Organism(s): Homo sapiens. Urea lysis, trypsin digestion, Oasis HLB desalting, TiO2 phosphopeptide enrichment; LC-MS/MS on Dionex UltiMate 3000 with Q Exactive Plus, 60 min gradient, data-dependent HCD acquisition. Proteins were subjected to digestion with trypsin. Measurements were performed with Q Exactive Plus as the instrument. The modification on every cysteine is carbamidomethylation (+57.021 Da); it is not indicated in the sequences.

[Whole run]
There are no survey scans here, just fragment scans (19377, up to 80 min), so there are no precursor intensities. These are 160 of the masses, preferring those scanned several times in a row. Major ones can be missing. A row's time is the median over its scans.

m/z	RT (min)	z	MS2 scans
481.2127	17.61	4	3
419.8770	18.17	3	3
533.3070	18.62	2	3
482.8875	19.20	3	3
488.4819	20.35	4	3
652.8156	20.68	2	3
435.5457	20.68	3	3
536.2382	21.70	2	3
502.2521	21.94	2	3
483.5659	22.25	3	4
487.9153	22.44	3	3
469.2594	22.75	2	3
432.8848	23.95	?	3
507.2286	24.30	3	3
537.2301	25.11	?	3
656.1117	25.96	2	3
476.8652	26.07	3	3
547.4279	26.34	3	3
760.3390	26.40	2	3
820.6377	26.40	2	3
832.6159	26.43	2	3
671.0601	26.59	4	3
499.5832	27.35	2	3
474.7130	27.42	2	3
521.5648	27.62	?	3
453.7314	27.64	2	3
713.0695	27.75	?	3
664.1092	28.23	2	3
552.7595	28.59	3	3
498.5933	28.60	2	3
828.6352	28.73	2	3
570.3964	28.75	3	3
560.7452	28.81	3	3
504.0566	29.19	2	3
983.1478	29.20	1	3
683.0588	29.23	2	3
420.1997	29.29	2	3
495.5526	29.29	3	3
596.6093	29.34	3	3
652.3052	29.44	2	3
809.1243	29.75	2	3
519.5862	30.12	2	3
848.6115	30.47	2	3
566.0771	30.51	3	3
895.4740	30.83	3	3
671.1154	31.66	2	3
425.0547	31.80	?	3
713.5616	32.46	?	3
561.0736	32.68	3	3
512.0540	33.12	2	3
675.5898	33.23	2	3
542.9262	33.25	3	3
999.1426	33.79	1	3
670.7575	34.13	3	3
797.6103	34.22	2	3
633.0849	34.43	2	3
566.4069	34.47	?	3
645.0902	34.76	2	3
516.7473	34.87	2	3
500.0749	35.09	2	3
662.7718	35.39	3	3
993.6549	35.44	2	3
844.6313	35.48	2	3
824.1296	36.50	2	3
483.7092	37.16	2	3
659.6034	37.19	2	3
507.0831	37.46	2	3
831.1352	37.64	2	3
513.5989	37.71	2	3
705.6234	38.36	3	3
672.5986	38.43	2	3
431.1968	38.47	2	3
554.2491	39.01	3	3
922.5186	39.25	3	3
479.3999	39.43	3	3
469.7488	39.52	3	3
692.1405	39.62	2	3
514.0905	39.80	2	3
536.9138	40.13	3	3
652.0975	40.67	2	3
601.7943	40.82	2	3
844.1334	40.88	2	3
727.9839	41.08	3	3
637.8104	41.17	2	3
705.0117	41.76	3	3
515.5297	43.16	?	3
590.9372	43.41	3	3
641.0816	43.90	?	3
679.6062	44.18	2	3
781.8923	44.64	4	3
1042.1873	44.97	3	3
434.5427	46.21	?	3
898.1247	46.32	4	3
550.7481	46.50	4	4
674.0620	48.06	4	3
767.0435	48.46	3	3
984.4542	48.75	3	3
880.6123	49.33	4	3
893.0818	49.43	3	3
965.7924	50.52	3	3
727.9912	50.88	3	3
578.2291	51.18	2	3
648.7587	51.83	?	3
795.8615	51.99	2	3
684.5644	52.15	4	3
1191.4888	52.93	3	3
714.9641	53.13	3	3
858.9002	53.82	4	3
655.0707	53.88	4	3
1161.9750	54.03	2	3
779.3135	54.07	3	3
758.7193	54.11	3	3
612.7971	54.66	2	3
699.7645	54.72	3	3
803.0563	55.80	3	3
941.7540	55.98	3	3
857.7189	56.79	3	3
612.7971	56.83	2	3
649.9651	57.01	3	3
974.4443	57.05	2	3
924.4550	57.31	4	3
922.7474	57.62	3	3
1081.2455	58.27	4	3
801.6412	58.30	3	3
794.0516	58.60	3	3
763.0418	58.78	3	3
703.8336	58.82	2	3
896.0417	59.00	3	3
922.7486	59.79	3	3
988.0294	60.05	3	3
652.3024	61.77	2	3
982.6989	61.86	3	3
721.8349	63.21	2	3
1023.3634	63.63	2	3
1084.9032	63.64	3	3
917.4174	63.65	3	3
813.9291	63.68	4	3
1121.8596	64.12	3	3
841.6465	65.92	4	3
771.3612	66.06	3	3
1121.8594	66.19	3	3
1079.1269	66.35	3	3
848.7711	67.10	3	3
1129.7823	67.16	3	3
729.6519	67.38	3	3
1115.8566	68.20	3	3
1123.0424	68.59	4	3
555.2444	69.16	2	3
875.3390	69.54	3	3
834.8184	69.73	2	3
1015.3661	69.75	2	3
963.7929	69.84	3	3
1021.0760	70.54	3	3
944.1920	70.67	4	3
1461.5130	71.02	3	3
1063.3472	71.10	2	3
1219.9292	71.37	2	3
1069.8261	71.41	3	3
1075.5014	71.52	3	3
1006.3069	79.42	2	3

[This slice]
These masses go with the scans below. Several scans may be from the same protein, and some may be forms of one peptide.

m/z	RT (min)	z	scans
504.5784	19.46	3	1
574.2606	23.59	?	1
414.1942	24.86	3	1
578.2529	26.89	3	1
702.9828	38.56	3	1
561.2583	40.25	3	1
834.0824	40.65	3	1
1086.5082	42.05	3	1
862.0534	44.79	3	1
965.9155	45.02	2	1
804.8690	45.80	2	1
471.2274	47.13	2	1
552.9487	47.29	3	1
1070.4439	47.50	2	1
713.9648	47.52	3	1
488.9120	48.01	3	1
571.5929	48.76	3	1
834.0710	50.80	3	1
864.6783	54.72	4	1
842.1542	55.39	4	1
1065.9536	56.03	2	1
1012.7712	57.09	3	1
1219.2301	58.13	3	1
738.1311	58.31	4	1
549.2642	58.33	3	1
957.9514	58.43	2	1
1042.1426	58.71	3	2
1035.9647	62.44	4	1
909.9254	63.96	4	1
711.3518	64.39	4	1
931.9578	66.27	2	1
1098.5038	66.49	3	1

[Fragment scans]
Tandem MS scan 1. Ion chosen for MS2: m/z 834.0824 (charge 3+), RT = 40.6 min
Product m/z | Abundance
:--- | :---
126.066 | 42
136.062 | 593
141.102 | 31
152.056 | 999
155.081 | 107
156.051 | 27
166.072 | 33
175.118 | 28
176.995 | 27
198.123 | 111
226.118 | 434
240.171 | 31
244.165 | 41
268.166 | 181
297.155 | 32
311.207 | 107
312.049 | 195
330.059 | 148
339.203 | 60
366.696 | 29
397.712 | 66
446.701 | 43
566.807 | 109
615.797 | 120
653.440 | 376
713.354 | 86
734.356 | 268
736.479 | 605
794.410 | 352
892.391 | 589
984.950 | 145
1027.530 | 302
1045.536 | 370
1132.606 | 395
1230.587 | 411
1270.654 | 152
Best candidate: APQAGAHTPLTPQPGLAPQQQS[Phospho]PK, 0.90
Labelled peaks:
141.10: a_2
155.08: internal PG
198.12: internal PQ-CO
226.12: internal PQ
244.17: y_2
268.17: internal PGL
297.16: b_3
339.20: internal PGLA
397.71: y_7-H3PO4^2
446.70: y_7^2
566.81: y_11-H3PO4^2
615.80: y_11^2
734.36: b_8
794.41: y_7-H3PO4
892.39: y_7
1027.53: b_11-H2O
1045.54: b_11
1132.61: y_11-H3PO4
1230.59: y_11
1270.65: b_13

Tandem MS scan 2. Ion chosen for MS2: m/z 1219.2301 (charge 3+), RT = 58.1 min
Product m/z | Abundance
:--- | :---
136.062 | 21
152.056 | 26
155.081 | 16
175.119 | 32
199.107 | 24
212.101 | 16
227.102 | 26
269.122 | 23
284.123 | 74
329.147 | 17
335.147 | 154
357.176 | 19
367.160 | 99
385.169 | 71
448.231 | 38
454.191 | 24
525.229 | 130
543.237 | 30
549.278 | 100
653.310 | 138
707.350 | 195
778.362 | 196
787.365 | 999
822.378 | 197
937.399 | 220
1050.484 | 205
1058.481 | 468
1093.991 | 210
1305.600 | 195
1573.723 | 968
Best candidate: unknown

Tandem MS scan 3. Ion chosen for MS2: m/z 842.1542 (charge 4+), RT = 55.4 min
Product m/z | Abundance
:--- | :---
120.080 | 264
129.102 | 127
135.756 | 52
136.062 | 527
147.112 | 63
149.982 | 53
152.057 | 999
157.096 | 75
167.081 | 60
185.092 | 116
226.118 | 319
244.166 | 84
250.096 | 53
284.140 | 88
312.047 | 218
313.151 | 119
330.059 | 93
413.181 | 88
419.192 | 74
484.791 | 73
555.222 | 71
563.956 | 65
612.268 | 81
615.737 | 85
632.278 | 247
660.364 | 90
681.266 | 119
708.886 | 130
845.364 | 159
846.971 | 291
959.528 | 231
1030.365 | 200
Best candidate: IKKPSLVSDLPWEGAAPQSPSFSGSEDSGS[Phospho]PK, 0.70; or IKKPSLVSDLPWEGAAPQSPSFSGSEDS[Phospho]GSPK, 0.15
Labelled peaks for the leading candidate:
120.08: immonium F
129.10: y_1-H2O
147.11: y_1
157.10: y_3-H3PO4^2
244.17: y_2
313.15: internal PQS
413.18: internal PWE
419.19: internal SPSF
484.79: b_9^2
555.22: y_5
632.28: y_13-H3PO4^2
681.27: y_13^2
845.36: y_9-H3PO4
846.97: b_16^2
959.53: b_18^2
1030.37: y_10

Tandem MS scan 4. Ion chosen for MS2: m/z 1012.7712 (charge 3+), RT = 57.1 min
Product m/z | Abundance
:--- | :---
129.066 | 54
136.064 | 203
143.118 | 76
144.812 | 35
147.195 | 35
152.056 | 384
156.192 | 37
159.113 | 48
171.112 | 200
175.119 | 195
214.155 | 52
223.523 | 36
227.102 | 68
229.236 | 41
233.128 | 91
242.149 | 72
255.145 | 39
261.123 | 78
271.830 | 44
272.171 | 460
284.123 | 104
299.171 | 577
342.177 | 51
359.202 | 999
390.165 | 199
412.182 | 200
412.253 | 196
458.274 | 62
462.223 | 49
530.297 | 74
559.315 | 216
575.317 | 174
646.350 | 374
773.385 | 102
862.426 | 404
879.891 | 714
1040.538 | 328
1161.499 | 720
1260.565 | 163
Best candidate: GIQLYDTPYEPEGQSVDS[Phospho]DSESTVSPR, 0.98
Labelled peaks:
143.12: a_2
171.11: b_2
175.12: y_1
214.16: internal IQ-CO
227.10: internal EP
233.13: internal PY-CO
242.15: internal IQ
255.15: y_2-NH3
261.12: internal PY
272.17: y_2
284.12: internal PEG
299.17: b_3
342.18: y_3-NH3
359.20: y_3
390.17: internal PYE
412.18: internal PEGQ
412.25: b_4
458.27: y_4
559.32: y_5
575.32: b_5
646.35: y_6
773.39: b_7-H2O
862.43: y_8
879.89: y_17-H3PO4^2
1161.50: y_11-H3PO4
1260.57: b_11-NH3

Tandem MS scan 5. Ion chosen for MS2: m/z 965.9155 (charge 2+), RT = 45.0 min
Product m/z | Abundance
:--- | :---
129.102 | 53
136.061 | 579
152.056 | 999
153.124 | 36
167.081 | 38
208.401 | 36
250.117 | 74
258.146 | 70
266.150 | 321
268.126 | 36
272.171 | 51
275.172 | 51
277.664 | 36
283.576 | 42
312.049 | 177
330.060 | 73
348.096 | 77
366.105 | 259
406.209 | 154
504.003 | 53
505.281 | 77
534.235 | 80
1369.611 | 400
Best candidate: PTS[Phospho]PVSTDSNMSAAVMQK, 0.80; or PT[Phospho]SPVSTDSNMSAAVMQK, 0.10
Labelled peaks for the leading candidate:
129.10: y_1-H2O
258.15: y_2-NH3
268.13: b_3-H3PO4
275.17: y_2
348.10: b_3-H2O
366.11: b_3
406.21: y_3
505.28: y_4
1369.61: y_13

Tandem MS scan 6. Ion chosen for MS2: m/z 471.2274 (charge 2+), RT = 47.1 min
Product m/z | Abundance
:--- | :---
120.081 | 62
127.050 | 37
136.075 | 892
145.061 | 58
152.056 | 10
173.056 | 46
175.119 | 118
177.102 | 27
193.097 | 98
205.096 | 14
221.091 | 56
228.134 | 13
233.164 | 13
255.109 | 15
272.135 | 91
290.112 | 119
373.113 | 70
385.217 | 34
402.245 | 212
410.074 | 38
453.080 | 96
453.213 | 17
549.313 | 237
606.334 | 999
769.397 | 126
Best candidate: none found

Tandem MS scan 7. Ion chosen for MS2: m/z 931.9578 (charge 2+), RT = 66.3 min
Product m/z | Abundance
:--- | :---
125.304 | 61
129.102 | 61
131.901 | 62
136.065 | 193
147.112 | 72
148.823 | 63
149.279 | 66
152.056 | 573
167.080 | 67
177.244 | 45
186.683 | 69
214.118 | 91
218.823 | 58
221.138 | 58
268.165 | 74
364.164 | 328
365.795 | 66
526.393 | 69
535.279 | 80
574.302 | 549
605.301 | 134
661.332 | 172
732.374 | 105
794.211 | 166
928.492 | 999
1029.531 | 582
Best candidate: no peptide assigned

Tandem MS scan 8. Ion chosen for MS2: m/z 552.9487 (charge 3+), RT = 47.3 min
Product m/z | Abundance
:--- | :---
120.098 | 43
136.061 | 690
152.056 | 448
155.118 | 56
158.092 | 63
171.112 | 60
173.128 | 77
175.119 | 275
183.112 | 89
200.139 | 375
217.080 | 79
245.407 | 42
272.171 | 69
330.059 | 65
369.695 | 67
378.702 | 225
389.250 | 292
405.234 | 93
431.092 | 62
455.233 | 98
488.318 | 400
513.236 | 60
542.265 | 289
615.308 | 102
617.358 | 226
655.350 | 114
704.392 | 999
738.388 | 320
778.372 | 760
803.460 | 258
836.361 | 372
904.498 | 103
Best candidate: RTQS[Phospho]SLTVSEVLTR, 0.40; or RTQSS[Phospho]LTVSEVLTR, 0.35; or RT[Phospho]QSSLTVSEVLTR, 0.20
Labelled peaks for the leading candidate:
158.09: y_1-NH3
175.12: y_1
217.08: internal SE
378.70: b_7-H3PO4^2
389.25: y_3
455.23: b_4-H3PO4
488.32: y_4
542.27: b_5-H3PO4
617.36: y_5
655.35: b_6-H3PO4
704.39: y_6
803.46: y_7
836.36: b_7-H2O

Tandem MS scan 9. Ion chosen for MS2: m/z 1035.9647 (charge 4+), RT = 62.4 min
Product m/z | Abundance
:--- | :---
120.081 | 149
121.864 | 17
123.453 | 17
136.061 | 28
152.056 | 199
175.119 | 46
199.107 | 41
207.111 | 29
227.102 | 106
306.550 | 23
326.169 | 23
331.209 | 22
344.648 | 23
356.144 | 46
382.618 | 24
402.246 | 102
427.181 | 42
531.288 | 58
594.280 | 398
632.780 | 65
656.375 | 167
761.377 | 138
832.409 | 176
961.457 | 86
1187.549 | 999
Best candidate: not identified

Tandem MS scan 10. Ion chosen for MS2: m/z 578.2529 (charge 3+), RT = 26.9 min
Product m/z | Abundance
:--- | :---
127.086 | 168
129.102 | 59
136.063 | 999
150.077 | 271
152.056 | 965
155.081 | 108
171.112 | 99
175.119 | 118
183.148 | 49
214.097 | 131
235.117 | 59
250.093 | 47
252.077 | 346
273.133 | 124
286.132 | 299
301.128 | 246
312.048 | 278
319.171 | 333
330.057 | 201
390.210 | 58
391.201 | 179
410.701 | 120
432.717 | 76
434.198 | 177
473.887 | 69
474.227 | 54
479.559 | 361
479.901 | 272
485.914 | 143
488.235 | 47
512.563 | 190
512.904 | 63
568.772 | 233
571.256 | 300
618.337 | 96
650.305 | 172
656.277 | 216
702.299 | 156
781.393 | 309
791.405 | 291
Best candidate: TPHYGSQT[Phospho]PLHDGSR, 0.95
Labelled peaks:
171.11: a_2
175.12: y_1
286.13: y_5^2
319.17: y_3
391.20: y_7^2
432.72: y_8-H3PO4^2
434.20: y_4
568.77: y_11-H3PO4^2
571.26: y_5
650.31: y_12-H3PO4^2
781.39: y_7

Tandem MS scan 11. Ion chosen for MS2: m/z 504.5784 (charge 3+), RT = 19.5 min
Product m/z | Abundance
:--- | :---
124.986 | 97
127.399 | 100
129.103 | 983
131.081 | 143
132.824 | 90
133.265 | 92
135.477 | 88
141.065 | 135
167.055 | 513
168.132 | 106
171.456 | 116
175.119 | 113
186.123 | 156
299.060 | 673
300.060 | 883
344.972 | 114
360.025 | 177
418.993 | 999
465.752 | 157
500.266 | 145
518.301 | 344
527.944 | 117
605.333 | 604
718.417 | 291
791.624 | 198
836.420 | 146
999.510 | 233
Best candidate: GTAGKS[Phospho]PDLSSQKR, 0.90
Labelled peaks:
131.08: a_2
141.07: b_2-H2O
175.12: y_1
465.75: y_8^2
500.27: y_9-H3PO4^2
518.30: y_4
605.33: y_5
718.42: y_6
999.51: y_9-H3PO4

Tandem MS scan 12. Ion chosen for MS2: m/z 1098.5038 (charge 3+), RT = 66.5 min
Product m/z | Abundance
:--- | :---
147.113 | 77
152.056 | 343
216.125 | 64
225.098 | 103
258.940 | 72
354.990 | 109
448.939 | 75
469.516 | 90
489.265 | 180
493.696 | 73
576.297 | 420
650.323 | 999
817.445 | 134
Best candidate: HSVTAAT[Phospho]PPPS[Phospho]PTSGESGDLLSNLLQSPSSAK, 0.20; or HSVTAAT[Phospho]PPPSPTSGESGDLLS[Phospho]NLLQSPSSAK, 0.05
Labelled peaks for the leading candidate:
147.11: y_1
225.10: b_2
489.27: y_5
576.30: y_6
650.32: b_7-H3PO4
817.45: y_8

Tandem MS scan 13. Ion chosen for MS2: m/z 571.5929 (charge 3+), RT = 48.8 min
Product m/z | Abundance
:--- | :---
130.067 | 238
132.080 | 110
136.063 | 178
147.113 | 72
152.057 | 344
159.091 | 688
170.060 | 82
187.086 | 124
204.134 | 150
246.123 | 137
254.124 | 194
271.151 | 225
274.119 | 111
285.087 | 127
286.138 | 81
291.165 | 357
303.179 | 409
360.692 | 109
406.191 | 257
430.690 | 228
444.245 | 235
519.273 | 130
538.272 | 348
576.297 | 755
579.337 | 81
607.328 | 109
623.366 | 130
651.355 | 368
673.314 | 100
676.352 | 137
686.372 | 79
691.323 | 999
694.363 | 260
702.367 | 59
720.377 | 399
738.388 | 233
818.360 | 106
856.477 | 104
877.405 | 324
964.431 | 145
Best candidate: NRPTS[Phospho]ISWDGLDSGK, 0.55; or NRPT[Phospho]SISWDGLDSGK, 0.45
Labelled peaks for the leading candidate:
147.11: y_1
159.09: immonium W
204.13: y_2
246.12: internal SW-CO
254.12: b_2-NH3
271.15: b_2
274.12: internal SW
286.14: internal DGL
291.17: y_3
406.19: y_4
430.69: y_8-NH3^2
519.27: y_5
538.27: b_5-H3PO4
576.30: y_6
651.36: b_6-H3PO4
673.31: y_7-H2O
691.32: y_7
738.39: b_7-H3PO4
818.36: b_7-H2O
877.41: y_8
964.43: y_9

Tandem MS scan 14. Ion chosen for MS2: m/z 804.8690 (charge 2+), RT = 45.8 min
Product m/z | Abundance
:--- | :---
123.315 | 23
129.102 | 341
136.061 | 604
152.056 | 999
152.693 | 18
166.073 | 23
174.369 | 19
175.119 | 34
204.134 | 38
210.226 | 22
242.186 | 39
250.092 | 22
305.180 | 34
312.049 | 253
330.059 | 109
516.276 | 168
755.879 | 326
Best candidate: KLTFDSSFS[Phospho]PNTGK, 0.60; or KLTFDS[Phospho]SFSPNTGK, 0.10; or KLTFDSS[Phospho]FSPNTGK, 0.10; or KLT[Phospho]FDSSFSPNTGK, 0.05
Labelled peaks for the leading candidate:
129.10: y_1-H2O
204.13: y_2
242.19: b_2
305.18: y_3
516.28: y_5
755.88: precursor-H3PO4^2

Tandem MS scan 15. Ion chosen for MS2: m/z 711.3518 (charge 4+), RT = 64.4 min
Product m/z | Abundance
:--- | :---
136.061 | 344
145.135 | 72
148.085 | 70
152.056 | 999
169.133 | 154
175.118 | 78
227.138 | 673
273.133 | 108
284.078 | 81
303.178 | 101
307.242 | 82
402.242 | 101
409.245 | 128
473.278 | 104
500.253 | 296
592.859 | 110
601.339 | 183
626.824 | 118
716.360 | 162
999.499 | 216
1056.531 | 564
Best candidate: [Acetyl]-ALVTVSRS[Phospho]PPGSGASTPVGPWDQAVQR, 0.40; or [Acetyl]-ALVT[Phospho]VSRSPPGSGASTPVGPWDQAVQR, 0.25; or [Acetyl]-ALVTVSRSPPGSGAST[Phospho]PVGPWDQAVQR, 0.10; or [Acetyl]-ALVTVS[Phospho]RSPPGSGASTPVGPWDQAVQR, 0.05
Labelled peaks for the leading candidate:
175.12: y_1
227.14: b_2
303.18: y_2
402.24: y_3
409.25: b_4-H2O
473.28: y_4
500.25: y_8^2
601.34: y_5
626.82: y_11^2
716.36: y_6
999.50: y_8
1056.53: y_9

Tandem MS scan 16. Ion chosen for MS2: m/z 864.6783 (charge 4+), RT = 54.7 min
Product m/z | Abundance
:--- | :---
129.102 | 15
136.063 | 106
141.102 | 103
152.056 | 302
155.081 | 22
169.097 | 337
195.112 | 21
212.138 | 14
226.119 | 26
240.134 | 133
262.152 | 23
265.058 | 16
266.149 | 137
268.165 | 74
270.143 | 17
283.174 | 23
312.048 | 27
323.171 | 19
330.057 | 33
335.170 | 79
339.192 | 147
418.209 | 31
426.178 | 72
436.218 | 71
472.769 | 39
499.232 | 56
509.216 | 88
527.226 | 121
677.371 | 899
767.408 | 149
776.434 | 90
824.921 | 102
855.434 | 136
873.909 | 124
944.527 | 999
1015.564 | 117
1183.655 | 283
Best candidate: GAPS[Phospho]PGVLGPHASEPQLAPPACTPAAPAVPGPPGPR, 0.45; or GAPSPGVLGPHAS[Phospho]EPQLAPPACTPAAPAVPGPPGPR, 0.15
Labelled peaks for the leading candidate:
141.10: internal AP-CO
155.08: internal PG
169.10: internal AP
195.11: internal PP
226.12: b_3
240.13: internal PAA
262.15: y_5^2
265.06: internal PS[Phospho]
266.15: internal APP
268.17: internal LGP
270.14: internal TPA
339.19: y_7^2
426.18: internal PPAC
472.77: y_10^2
527.23: internal PPACT
677.37: y_7
776.43: y_8
824.92: b_18-H3PO4^2
855.43: y_18^2
873.91: b_18^2
944.53: y_10
1015.56: y_11
1183.66: y_13

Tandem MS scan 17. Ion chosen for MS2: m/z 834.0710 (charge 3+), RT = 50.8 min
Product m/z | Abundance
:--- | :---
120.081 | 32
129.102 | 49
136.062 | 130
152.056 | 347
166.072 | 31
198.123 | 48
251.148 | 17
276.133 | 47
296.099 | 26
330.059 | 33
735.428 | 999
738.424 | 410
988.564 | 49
Best candidate: LHQLRS[Phospho]WGAPEGESHQRYLR, 0.20; or LHQLRSWGAPEGES[Phospho]HQRYLR, 0.20; or LHQLRSWGAPEGESHQRY[Phospho]LR, 0.20
Labelled peaks for the leading candidate:
251.15: b_2
735.43: y_5

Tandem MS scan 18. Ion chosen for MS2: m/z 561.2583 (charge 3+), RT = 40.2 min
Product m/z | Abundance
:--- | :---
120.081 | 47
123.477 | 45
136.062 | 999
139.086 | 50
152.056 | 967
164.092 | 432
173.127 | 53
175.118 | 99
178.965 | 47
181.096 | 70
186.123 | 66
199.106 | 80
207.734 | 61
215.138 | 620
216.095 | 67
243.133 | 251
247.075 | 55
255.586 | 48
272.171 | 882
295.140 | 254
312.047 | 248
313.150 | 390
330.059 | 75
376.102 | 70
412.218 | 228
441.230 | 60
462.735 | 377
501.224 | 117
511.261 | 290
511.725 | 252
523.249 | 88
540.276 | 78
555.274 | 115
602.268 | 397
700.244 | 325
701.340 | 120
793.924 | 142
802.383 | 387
Best candidate: LEPTNVQTVTCS[Phospho]PR, 0.95
Labelled peaks:
175.12: y_1
215.14: a_2
243.13: b_2
272.17: y_2
295.14: internal PTN-H2O
313.15: internal PTN
412.22: internal PTNV
441.23: b_4
501.22: y_4-H3PO4
540.28: internal PTNVQ
555.27: b_5
602.27: y_5-H3PO4
700.24: y_5
701.34: y_6-H3PO4
802.38: y_7-H3PO4

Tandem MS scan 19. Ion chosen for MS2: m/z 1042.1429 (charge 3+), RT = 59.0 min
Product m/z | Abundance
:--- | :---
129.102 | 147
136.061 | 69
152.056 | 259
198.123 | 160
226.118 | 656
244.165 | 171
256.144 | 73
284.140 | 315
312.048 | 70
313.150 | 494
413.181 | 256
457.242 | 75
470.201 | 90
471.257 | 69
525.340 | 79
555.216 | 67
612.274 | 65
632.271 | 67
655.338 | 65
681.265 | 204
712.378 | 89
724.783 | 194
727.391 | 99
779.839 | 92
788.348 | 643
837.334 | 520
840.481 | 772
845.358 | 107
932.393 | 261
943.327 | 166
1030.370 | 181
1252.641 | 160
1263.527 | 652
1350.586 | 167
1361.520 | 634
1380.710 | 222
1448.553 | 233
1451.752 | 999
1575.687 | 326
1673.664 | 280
Best candidate: KPSLVSDLPWEGAAPQSPSFSGSEDSGS[Phospho]PK, 0.70; or KPSLVSDLPWEGAAPQSPSFSGSEDS[Phospho]GSPK, 0.20
Labelled peaks for the leading candidate:
129.10: y_1-H2O
198.12: internal PQ-CO
226.12: internal PQ
244.17: y_2
256.14: internal PW-CO
284.14: internal PW
313.15: internal PQS
413.18: internal PWE
457.24: y_5-H3PO4
470.20: internal PWEG
525.34: b_5
555.22: y_5
612.27: internal PWEGAA
632.27: y_13-H3PO4^2
655.34: b_12^2
681.27: y_13^2
724.78: y_14^2
727.39: b_7
837.33: y_16^2
840.48: b_8
845.36: y_9-H3PO4
932.39: y_10-H3PO4
1030.37: y_10
1350.59: y_14-H3PO4
1361.52: y_13
1380.71: b_13
1448.55: y_14
1451.75: b_14
1575.69: y_16-H3PO4
1673.66: y_16

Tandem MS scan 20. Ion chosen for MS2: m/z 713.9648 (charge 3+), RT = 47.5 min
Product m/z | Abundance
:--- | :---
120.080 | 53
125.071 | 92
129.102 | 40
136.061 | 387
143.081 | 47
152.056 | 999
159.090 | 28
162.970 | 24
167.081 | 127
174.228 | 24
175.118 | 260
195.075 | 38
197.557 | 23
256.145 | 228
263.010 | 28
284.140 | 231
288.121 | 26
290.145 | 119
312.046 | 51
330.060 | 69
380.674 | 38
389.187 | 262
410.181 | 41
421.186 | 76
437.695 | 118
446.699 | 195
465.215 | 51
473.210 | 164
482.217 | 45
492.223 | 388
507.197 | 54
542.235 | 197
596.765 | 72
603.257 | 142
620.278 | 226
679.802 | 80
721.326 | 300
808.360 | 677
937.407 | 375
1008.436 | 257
Best candidate: AAPWGSNPS[Phospho]PSAESTQAMDR, 0.95
Labelled peaks:
125.07: b_2-H2O
143.08: b_2
159.09: immonium W
175.12: y_1
256.15: internal PW-CO
284.14: internal PW
290.15: y_2
421.19: y_3
492.22: y_4
542.24: internal PWGSN
596.77: y_11^2
603.26: y_5-NH3
620.28: y_5
679.80: y_13-H3PO4^2
721.33: y_6
808.36: y_7
937.41: y_8
1008.44: y_9

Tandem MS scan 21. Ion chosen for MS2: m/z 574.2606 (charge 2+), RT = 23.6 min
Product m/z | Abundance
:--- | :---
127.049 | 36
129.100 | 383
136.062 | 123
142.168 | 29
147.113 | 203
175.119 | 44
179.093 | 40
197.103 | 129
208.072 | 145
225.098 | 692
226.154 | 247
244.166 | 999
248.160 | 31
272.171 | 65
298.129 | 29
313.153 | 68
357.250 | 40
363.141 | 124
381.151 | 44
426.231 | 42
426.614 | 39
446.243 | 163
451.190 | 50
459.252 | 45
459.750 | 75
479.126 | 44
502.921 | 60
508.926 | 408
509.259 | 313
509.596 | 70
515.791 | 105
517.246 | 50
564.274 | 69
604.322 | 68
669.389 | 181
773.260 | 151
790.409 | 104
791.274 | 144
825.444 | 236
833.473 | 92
Best candidate: SHS[Phospho]SPSQIPK, 0.55; or SHSS[Phospho]PSQIPK, 0.45
Labelled peaks for the leading candidate:
147.11: y_1
197.10: a_2
225.10: b_2
226.15: y_2-H2O
244.17: y_2
313.15: internal PSQ
357.25: y_3
381.15: b_4-H3PO4
426.23: internal PSQI
479.13: b_4
669.39: y_6
773.26: b_7-H2O
791.27: b_7
825.44: y_8-H3PO4

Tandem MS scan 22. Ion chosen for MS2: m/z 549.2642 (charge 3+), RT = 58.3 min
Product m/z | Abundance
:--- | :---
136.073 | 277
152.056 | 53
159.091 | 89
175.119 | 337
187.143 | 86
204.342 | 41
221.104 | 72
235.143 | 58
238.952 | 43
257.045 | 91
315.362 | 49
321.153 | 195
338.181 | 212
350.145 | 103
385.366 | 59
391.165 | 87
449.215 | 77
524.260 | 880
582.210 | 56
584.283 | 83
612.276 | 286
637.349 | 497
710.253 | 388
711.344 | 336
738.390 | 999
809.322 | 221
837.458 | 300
Best candidate: VYT[Phospho]HEVVTLWYR, 0.99
Labelled peaks:
136.07: immonium Y
159.09: immonium W
175.12: y_1
235.14: a_2
321.15: y_2-NH3
338.18: y_2
524.26: y_3
612.28: b_5-H3PO4
637.35: y_4
710.25: b_5
711.34: b_6-H3PO4
738.39: y_5
809.32: b_6
837.46: y_6

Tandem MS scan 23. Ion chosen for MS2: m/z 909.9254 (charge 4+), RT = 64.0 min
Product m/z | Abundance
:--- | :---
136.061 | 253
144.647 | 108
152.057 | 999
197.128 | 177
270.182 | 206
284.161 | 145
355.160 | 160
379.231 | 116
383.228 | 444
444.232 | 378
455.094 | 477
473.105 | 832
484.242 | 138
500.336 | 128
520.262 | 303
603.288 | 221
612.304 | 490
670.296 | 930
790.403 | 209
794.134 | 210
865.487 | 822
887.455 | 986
Best candidate: VGLVEDSPSTAGDGDDSPVVSLTVPSTS[Phospho]PPSSSGLSR, 0.25; or VGLVEDS[Phospho]PSTAGDGDDSPVVSLTVPSTSPPSSSGLSR, 0.10; or VGLVEDSPSTAGDGDDSPVVSLTVPS[Phospho]TSPPSSSGLSR, 0.10; or VGLVEDSPSTAGDGDDSPVVSLTVPST[Phospho]SPPSSSGLSR, 0.05
Labelled peaks for the leading candidate:
270.18: b_3
284.16: internal SPV
383.23: internal SPVV
444.23: y_9^2
670.30: y_13^2
790.40: y_8
887.46: y_9

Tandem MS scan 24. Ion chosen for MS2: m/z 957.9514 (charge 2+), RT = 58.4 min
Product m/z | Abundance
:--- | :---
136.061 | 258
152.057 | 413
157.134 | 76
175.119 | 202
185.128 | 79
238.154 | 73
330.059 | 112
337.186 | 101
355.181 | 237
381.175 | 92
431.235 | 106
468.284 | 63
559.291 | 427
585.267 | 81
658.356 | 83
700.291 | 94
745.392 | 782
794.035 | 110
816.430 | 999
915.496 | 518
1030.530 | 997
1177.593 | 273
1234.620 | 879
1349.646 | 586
Best candidate: IATS[Phospho]LDGFDVASVQQQR, 0.55; or IAT[Phospho]SLDGFDVASVQQQR, 0.40
Labelled peaks for the leading candidate:
157.13: a_2
175.12: y_1
185.13: b_2
431.24: y_3
468.28: b_5-H3PO4
559.29: y_4
658.36: y_5
745.39: y_6
816.43: y_7
915.50: y_8
1030.53: y_9
1177.59: y_10
1234.62: y_11
1349.65: y_12

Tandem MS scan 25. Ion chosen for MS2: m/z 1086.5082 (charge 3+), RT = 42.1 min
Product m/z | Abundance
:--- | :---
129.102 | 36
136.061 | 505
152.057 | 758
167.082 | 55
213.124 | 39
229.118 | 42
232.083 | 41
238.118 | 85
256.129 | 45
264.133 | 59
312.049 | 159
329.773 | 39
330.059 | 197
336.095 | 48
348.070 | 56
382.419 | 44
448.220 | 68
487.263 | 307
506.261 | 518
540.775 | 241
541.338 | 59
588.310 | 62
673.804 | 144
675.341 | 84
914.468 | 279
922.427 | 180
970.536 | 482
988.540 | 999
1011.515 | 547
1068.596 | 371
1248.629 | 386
Best candidate: VESGDPSLHPPPSPGTPSATPAS[Phospho]PPASATPSQR, 0.90
Labelled peaks:
229.12: b_2
238.12: internal PGT-H2O
256.13: internal PGT
336.10: internal PAS[Phospho]
487.26: y_4
506.26: y_10^2
540.78: y_11-H3PO4^2
588.31: y_5
673.80: y_13^2
675.34: y_14-H3PO4^2
914.47: y_9
922.43: b_9
1011.52: y_10
1248.63: y_13-H3PO4

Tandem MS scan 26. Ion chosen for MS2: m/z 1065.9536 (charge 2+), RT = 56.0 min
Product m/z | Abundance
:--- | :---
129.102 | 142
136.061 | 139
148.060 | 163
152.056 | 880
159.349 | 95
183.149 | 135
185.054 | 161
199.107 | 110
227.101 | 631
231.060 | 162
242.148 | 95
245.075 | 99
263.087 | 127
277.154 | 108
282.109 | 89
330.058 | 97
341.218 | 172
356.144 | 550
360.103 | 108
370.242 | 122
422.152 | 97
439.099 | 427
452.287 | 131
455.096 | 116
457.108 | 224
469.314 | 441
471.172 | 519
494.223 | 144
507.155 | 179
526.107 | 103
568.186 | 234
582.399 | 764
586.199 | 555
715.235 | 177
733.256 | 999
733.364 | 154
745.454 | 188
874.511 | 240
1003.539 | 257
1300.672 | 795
Best candidate: KQLVIYEEIS[Phospho]DPEEDDE, 0.99
Labelled peaks:
148.06: y_1
199.11: internal PE-CO
227.10: internal PE
231.06: internal DD
242.15: internal QL
245.08: y_2-H2O
263.09: y_2
277.15: internal IY
341.22: internal QLV
356.14: internal PEE
360.10: y_3-H2O
370.24: b_3
422.15: internal YEE
452.29: b_4-NH3
469.31: b_4
471.17: internal DPEE
507.16: y_4
582.40: b_5
586.20: internal PEEDD
715.24: y_6-H2O
733.26: y_6
745.45: b_6
874.51: b_7
1003.54: b_8
1300.67: b_11-H3PO4

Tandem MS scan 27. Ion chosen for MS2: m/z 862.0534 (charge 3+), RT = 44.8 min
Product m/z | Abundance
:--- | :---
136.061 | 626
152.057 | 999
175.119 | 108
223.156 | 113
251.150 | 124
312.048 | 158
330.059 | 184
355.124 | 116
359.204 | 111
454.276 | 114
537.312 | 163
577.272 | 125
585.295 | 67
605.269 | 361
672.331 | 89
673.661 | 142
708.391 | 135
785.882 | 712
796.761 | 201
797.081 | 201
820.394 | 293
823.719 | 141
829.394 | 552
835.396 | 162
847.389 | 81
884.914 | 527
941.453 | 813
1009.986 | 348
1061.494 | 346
Best candidate: [Gln->pyro-Glu]-QQDLHLES[Phospho]PQRQPEYSPESPR, 0.99
Labelled peaks:
175.12: y_1
223.16: internal LH-CO
251.15: internal LH
355.12: b_3
359.20: y_3
577.27: a_5
585.30: y_5
605.27: b_5
672.33: y_6
785.88: y_13^2
820.39: y_14-H3PO4^2
829.39: precursor-H3PO4^3
835.40: y_7
847.39: b_7
884.91: y_15-H3PO4^2
941.45: y_16-H3PO4^2
1009.99: y_17-H3PO4^2
1061.49: y_9

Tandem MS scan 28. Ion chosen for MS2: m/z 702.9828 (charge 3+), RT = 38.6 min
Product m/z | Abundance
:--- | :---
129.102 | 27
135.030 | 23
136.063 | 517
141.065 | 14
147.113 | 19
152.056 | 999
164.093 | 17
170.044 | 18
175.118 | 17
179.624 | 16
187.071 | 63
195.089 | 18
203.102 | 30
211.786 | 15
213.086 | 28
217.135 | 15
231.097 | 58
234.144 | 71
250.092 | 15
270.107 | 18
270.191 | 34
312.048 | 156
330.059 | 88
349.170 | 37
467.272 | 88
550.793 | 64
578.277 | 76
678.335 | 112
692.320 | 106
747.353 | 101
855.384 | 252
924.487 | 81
Best candidate: RLS[Phospho]QISAGETEYNTQDSK, 0.98
Labelled peaks:
129.10: y_1-H2O
147.11: y_1
234.14: y_2
270.19: b_2
349.17: y_3
467.27: b_4-H3PO4
578.28: y_5
678.34: b_5
692.32: y_6
747.35: b_6-H2O
855.38: y_7
924.49: b_9-H3PO4

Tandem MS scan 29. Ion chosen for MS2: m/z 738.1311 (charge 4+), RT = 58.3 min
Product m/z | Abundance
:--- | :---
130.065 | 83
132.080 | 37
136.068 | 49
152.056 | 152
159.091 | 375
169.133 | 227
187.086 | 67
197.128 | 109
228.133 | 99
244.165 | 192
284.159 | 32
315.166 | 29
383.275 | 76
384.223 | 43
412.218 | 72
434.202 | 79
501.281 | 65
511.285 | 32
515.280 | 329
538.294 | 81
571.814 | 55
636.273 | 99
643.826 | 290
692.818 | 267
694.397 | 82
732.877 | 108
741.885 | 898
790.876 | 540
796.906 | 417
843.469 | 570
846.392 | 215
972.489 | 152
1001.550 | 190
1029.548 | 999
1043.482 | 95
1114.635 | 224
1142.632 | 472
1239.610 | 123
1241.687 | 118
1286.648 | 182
Best candidate: LIRPEYAWIVQPVSGAVYDRPGAS[Phospho]PK, 0.90
Labelled peaks:
159.09: immonium W
169.13: internal PV-CO
197.13: internal PV
228.13: internal VQ
244.17: y_2
284.16: internal PVS
315.17: internal VSGA
383.28: b_3
384.22: y_4-H3PO4
412.22: internal QPVS
511.29: internal PVSGAV
515.28: b_8^2
538.29: y_6-H3PO4
571.81: b_9^2
636.27: y_6
643.83: y_13-H3PO4^2
692.82: y_13^2
694.40: y_7-H3PO4
741.89: y_15-H3PO4^2
790.88: y_15^2
843.47: b_7
846.39: y_16-NH3^2
972.49: y_9-H3PO4
1001.55: a_8
1029.55: b_8
1114.64: a_9
1142.63: b_9
1241.69: b_10
1286.65: y_13-H3PO4

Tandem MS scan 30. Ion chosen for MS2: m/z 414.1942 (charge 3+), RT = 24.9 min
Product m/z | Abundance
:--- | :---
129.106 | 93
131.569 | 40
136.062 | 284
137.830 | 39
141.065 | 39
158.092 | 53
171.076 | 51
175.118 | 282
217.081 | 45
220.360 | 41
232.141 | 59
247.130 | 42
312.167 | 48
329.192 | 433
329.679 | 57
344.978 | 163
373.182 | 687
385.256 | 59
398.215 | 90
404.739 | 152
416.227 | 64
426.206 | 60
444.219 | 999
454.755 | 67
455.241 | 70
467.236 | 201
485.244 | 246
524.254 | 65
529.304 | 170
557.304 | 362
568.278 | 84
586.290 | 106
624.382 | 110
Best candidate: RTDALTS[Phospho]SPGR, 0.55; or RTDALTSS[Phospho]PGR, 0.40
Labelled peaks for the leading candidate:
158.09: y_1-NH3
175.12: y_1
217.08: internal TD
232.14: y_2
312.17: y_3-NH3
329.19: y_3
329.68: b_6^2
373.18: b_3
398.22: y_4-H2O
416.23: y_4
426.21: b_4-H2O
444.22: b_4
485.24: y_5-H3PO4
557.30: b_5
586.29: y_6-H3PO4

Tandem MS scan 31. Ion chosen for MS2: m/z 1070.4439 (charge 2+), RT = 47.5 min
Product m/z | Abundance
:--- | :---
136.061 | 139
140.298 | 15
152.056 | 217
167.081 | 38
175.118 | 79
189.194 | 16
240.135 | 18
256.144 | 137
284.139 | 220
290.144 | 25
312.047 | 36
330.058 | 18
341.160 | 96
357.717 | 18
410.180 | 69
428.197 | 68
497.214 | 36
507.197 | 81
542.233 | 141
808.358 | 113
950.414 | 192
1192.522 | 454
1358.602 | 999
Same neutral mass as scan 20, at another charge and at about the same time. Shared peaks include that scan's y_1, y_2 and y_7.
Best candidate: AAPWGSNPS[Phospho]PSAESTQAMDR, 0.90
Labelled peaks:
175.12: y_1
240.14: b_3
256.14: internal PW-CO
284.14: internal PW
290.14: y_2
341.16: internal PWG
542.23: internal PWGSN
808.36: y_7
950.41: y_18-H3PO4^2
1192.52: y_11
1358.60: y_13-H3PO4

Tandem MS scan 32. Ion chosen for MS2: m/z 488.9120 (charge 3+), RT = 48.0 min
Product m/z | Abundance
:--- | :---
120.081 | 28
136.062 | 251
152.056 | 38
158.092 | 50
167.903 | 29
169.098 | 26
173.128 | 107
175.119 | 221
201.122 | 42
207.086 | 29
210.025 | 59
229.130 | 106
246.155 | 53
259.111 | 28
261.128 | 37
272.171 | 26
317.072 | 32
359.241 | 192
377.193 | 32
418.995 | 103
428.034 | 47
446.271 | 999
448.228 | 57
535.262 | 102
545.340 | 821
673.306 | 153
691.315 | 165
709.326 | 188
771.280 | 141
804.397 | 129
Best candidate: GIS[Phospho]HASSSIVSLAR, 0.80; or GISHAS[Phospho]SSIVSLAR, 0.10; or GISHASS[Phospho]SIVSLAR, 0.05
Labelled peaks for the leading candidate:
158.09: y_1-NH3
173.13: internal SI-CO
175.12: y_1
201.12: internal SI
229.13: y_2-NH3
246.16: y_2
359.24: y_3
377.19: b_4-H3PO4
446.27: y_4
448.23: b_5-H3PO4
535.26: b_6-H3PO4
545.34: y_5
709.33: b_8-H3PO4

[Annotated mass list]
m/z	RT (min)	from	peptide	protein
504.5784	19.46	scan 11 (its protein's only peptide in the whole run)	GTAGKS[Phospho]PDLSSQKR	PIKFYVE (rests on one peptide)
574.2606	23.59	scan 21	SHS[Phospho]SPSQIPK (site uncertain)	PEAK1
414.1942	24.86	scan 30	RTDALTS[Phospho]SPGR (site uncertain)	MCM2
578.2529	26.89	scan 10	TPHYGSQT[Phospho]PLHDGSR	SUPT5H
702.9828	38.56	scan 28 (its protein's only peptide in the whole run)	RLS[Phospho]QISAGETEYNTQDSK	NBEAL1 (rests on one peptide)
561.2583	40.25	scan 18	LEPTNVQTVTCS[Phospho]PR	CDC6
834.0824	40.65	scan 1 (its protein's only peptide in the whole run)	APQAGAHTPLTPQPGLAPQQQS[Phospho]PK	GARRE1 (rests on one peptide)
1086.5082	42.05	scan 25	VESGDPSLHPPPSPGTPSATPAS[Phospho]PPASATPSQR	TPRN
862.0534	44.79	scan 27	[Gln->pyro-Glu]-QQDLHLES[Phospho]PQRQPEYSPESPR	CCDC86
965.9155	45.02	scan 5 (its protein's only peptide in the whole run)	PTS[Phospho]PVSTDSNMSAAVMQK (site uncertain)	ROBO1 (rests on one peptide)
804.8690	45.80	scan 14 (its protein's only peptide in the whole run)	KLTFDSSFS[Phospho]PNTGK (site uncertain)	VDAC1 (rests on one peptide)
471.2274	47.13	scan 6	unknown	-
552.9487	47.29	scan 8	RTQS[Phospho]SLTVSEVLTR (site uncertain)	LUZP1
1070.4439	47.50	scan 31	AAPWGSNPS[Phospho]PSAESTQAMDR	DOCK7
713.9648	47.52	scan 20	AAPWGSNPS[Phospho]PSAESTQAMDR	DOCK7
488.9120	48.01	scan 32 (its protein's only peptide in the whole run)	GIS[Phospho]HASSSIVSLAR (site uncertain)	OTUD7B (rests on one peptide)
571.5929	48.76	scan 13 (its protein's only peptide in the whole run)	NRPTS[Phospho]ISWDGLDSGK (site uncertain)	PEBP1 (rests on one peptide)
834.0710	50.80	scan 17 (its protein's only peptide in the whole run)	LHQLRS[Phospho]WGAPEGESHQRYLR (only a guess)	INO80, if the peptide is right (rests on one peptide)
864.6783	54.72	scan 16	GAPS[Phospho]PGVLGPHASEPQLAPPACTPAAPAVPGPPGPR (only a guess)	PAK4, if the peptide is right
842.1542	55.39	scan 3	IKKPSLVSDLPWEGAAPQSPSFSGSEDSGS[Phospho]PK (site uncertain)	SNTB2
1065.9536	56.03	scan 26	KQLVIYEEIS[Phospho]DPEEDDE	SSX2 (or a close relative)
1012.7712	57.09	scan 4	GIQLYDTPYEPEGQSVDS[Phospho]DSESTVSPR	SHB
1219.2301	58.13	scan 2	unknown	-
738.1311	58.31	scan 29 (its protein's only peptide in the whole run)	LIRPEYAWIVQPVSGAVYDRPGAS[Phospho]PK	NUP160 (rests on one peptide)
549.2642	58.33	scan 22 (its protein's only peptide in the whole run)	VYT[Phospho]HEVVTLWYR	CDK1 (rests on one peptide)
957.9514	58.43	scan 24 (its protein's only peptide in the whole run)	IATS[Phospho]LDGFDVASVQQQR (site uncertain)	PLIN3 (rests on one peptide)
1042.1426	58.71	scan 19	KPSLVSDLPWEGAAPQSPSFSGSEDSGS[Phospho]PK (site uncertain)	SNTB2
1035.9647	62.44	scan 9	unknown	-
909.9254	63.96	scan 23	VGLVEDSPSTAGDGDDSPVVSLTVPSTS[Phospho]PPSSSGLSR (only a guess)	PACS1, if the peptide is right
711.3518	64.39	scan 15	[Acetyl]-ALVTVSRS[Phospho]PPGSGASTPVGPWDQAVQR (only a guess)	SSH3, if the peptide is right
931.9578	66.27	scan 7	unknown	-
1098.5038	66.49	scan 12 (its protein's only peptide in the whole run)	HSVTAAT[Phospho]PPPS[Phospho]PTSGESGDLLSNLLQSPSSAK (only a guess)	XPO6, if the peptide is right (rests on one peptide)

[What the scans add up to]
- Scans 3 and 19: 2 peptides of Beta-2-syntrophin (SNTB2, Q13425). These scans cover residues 204-235 of its 540 residues.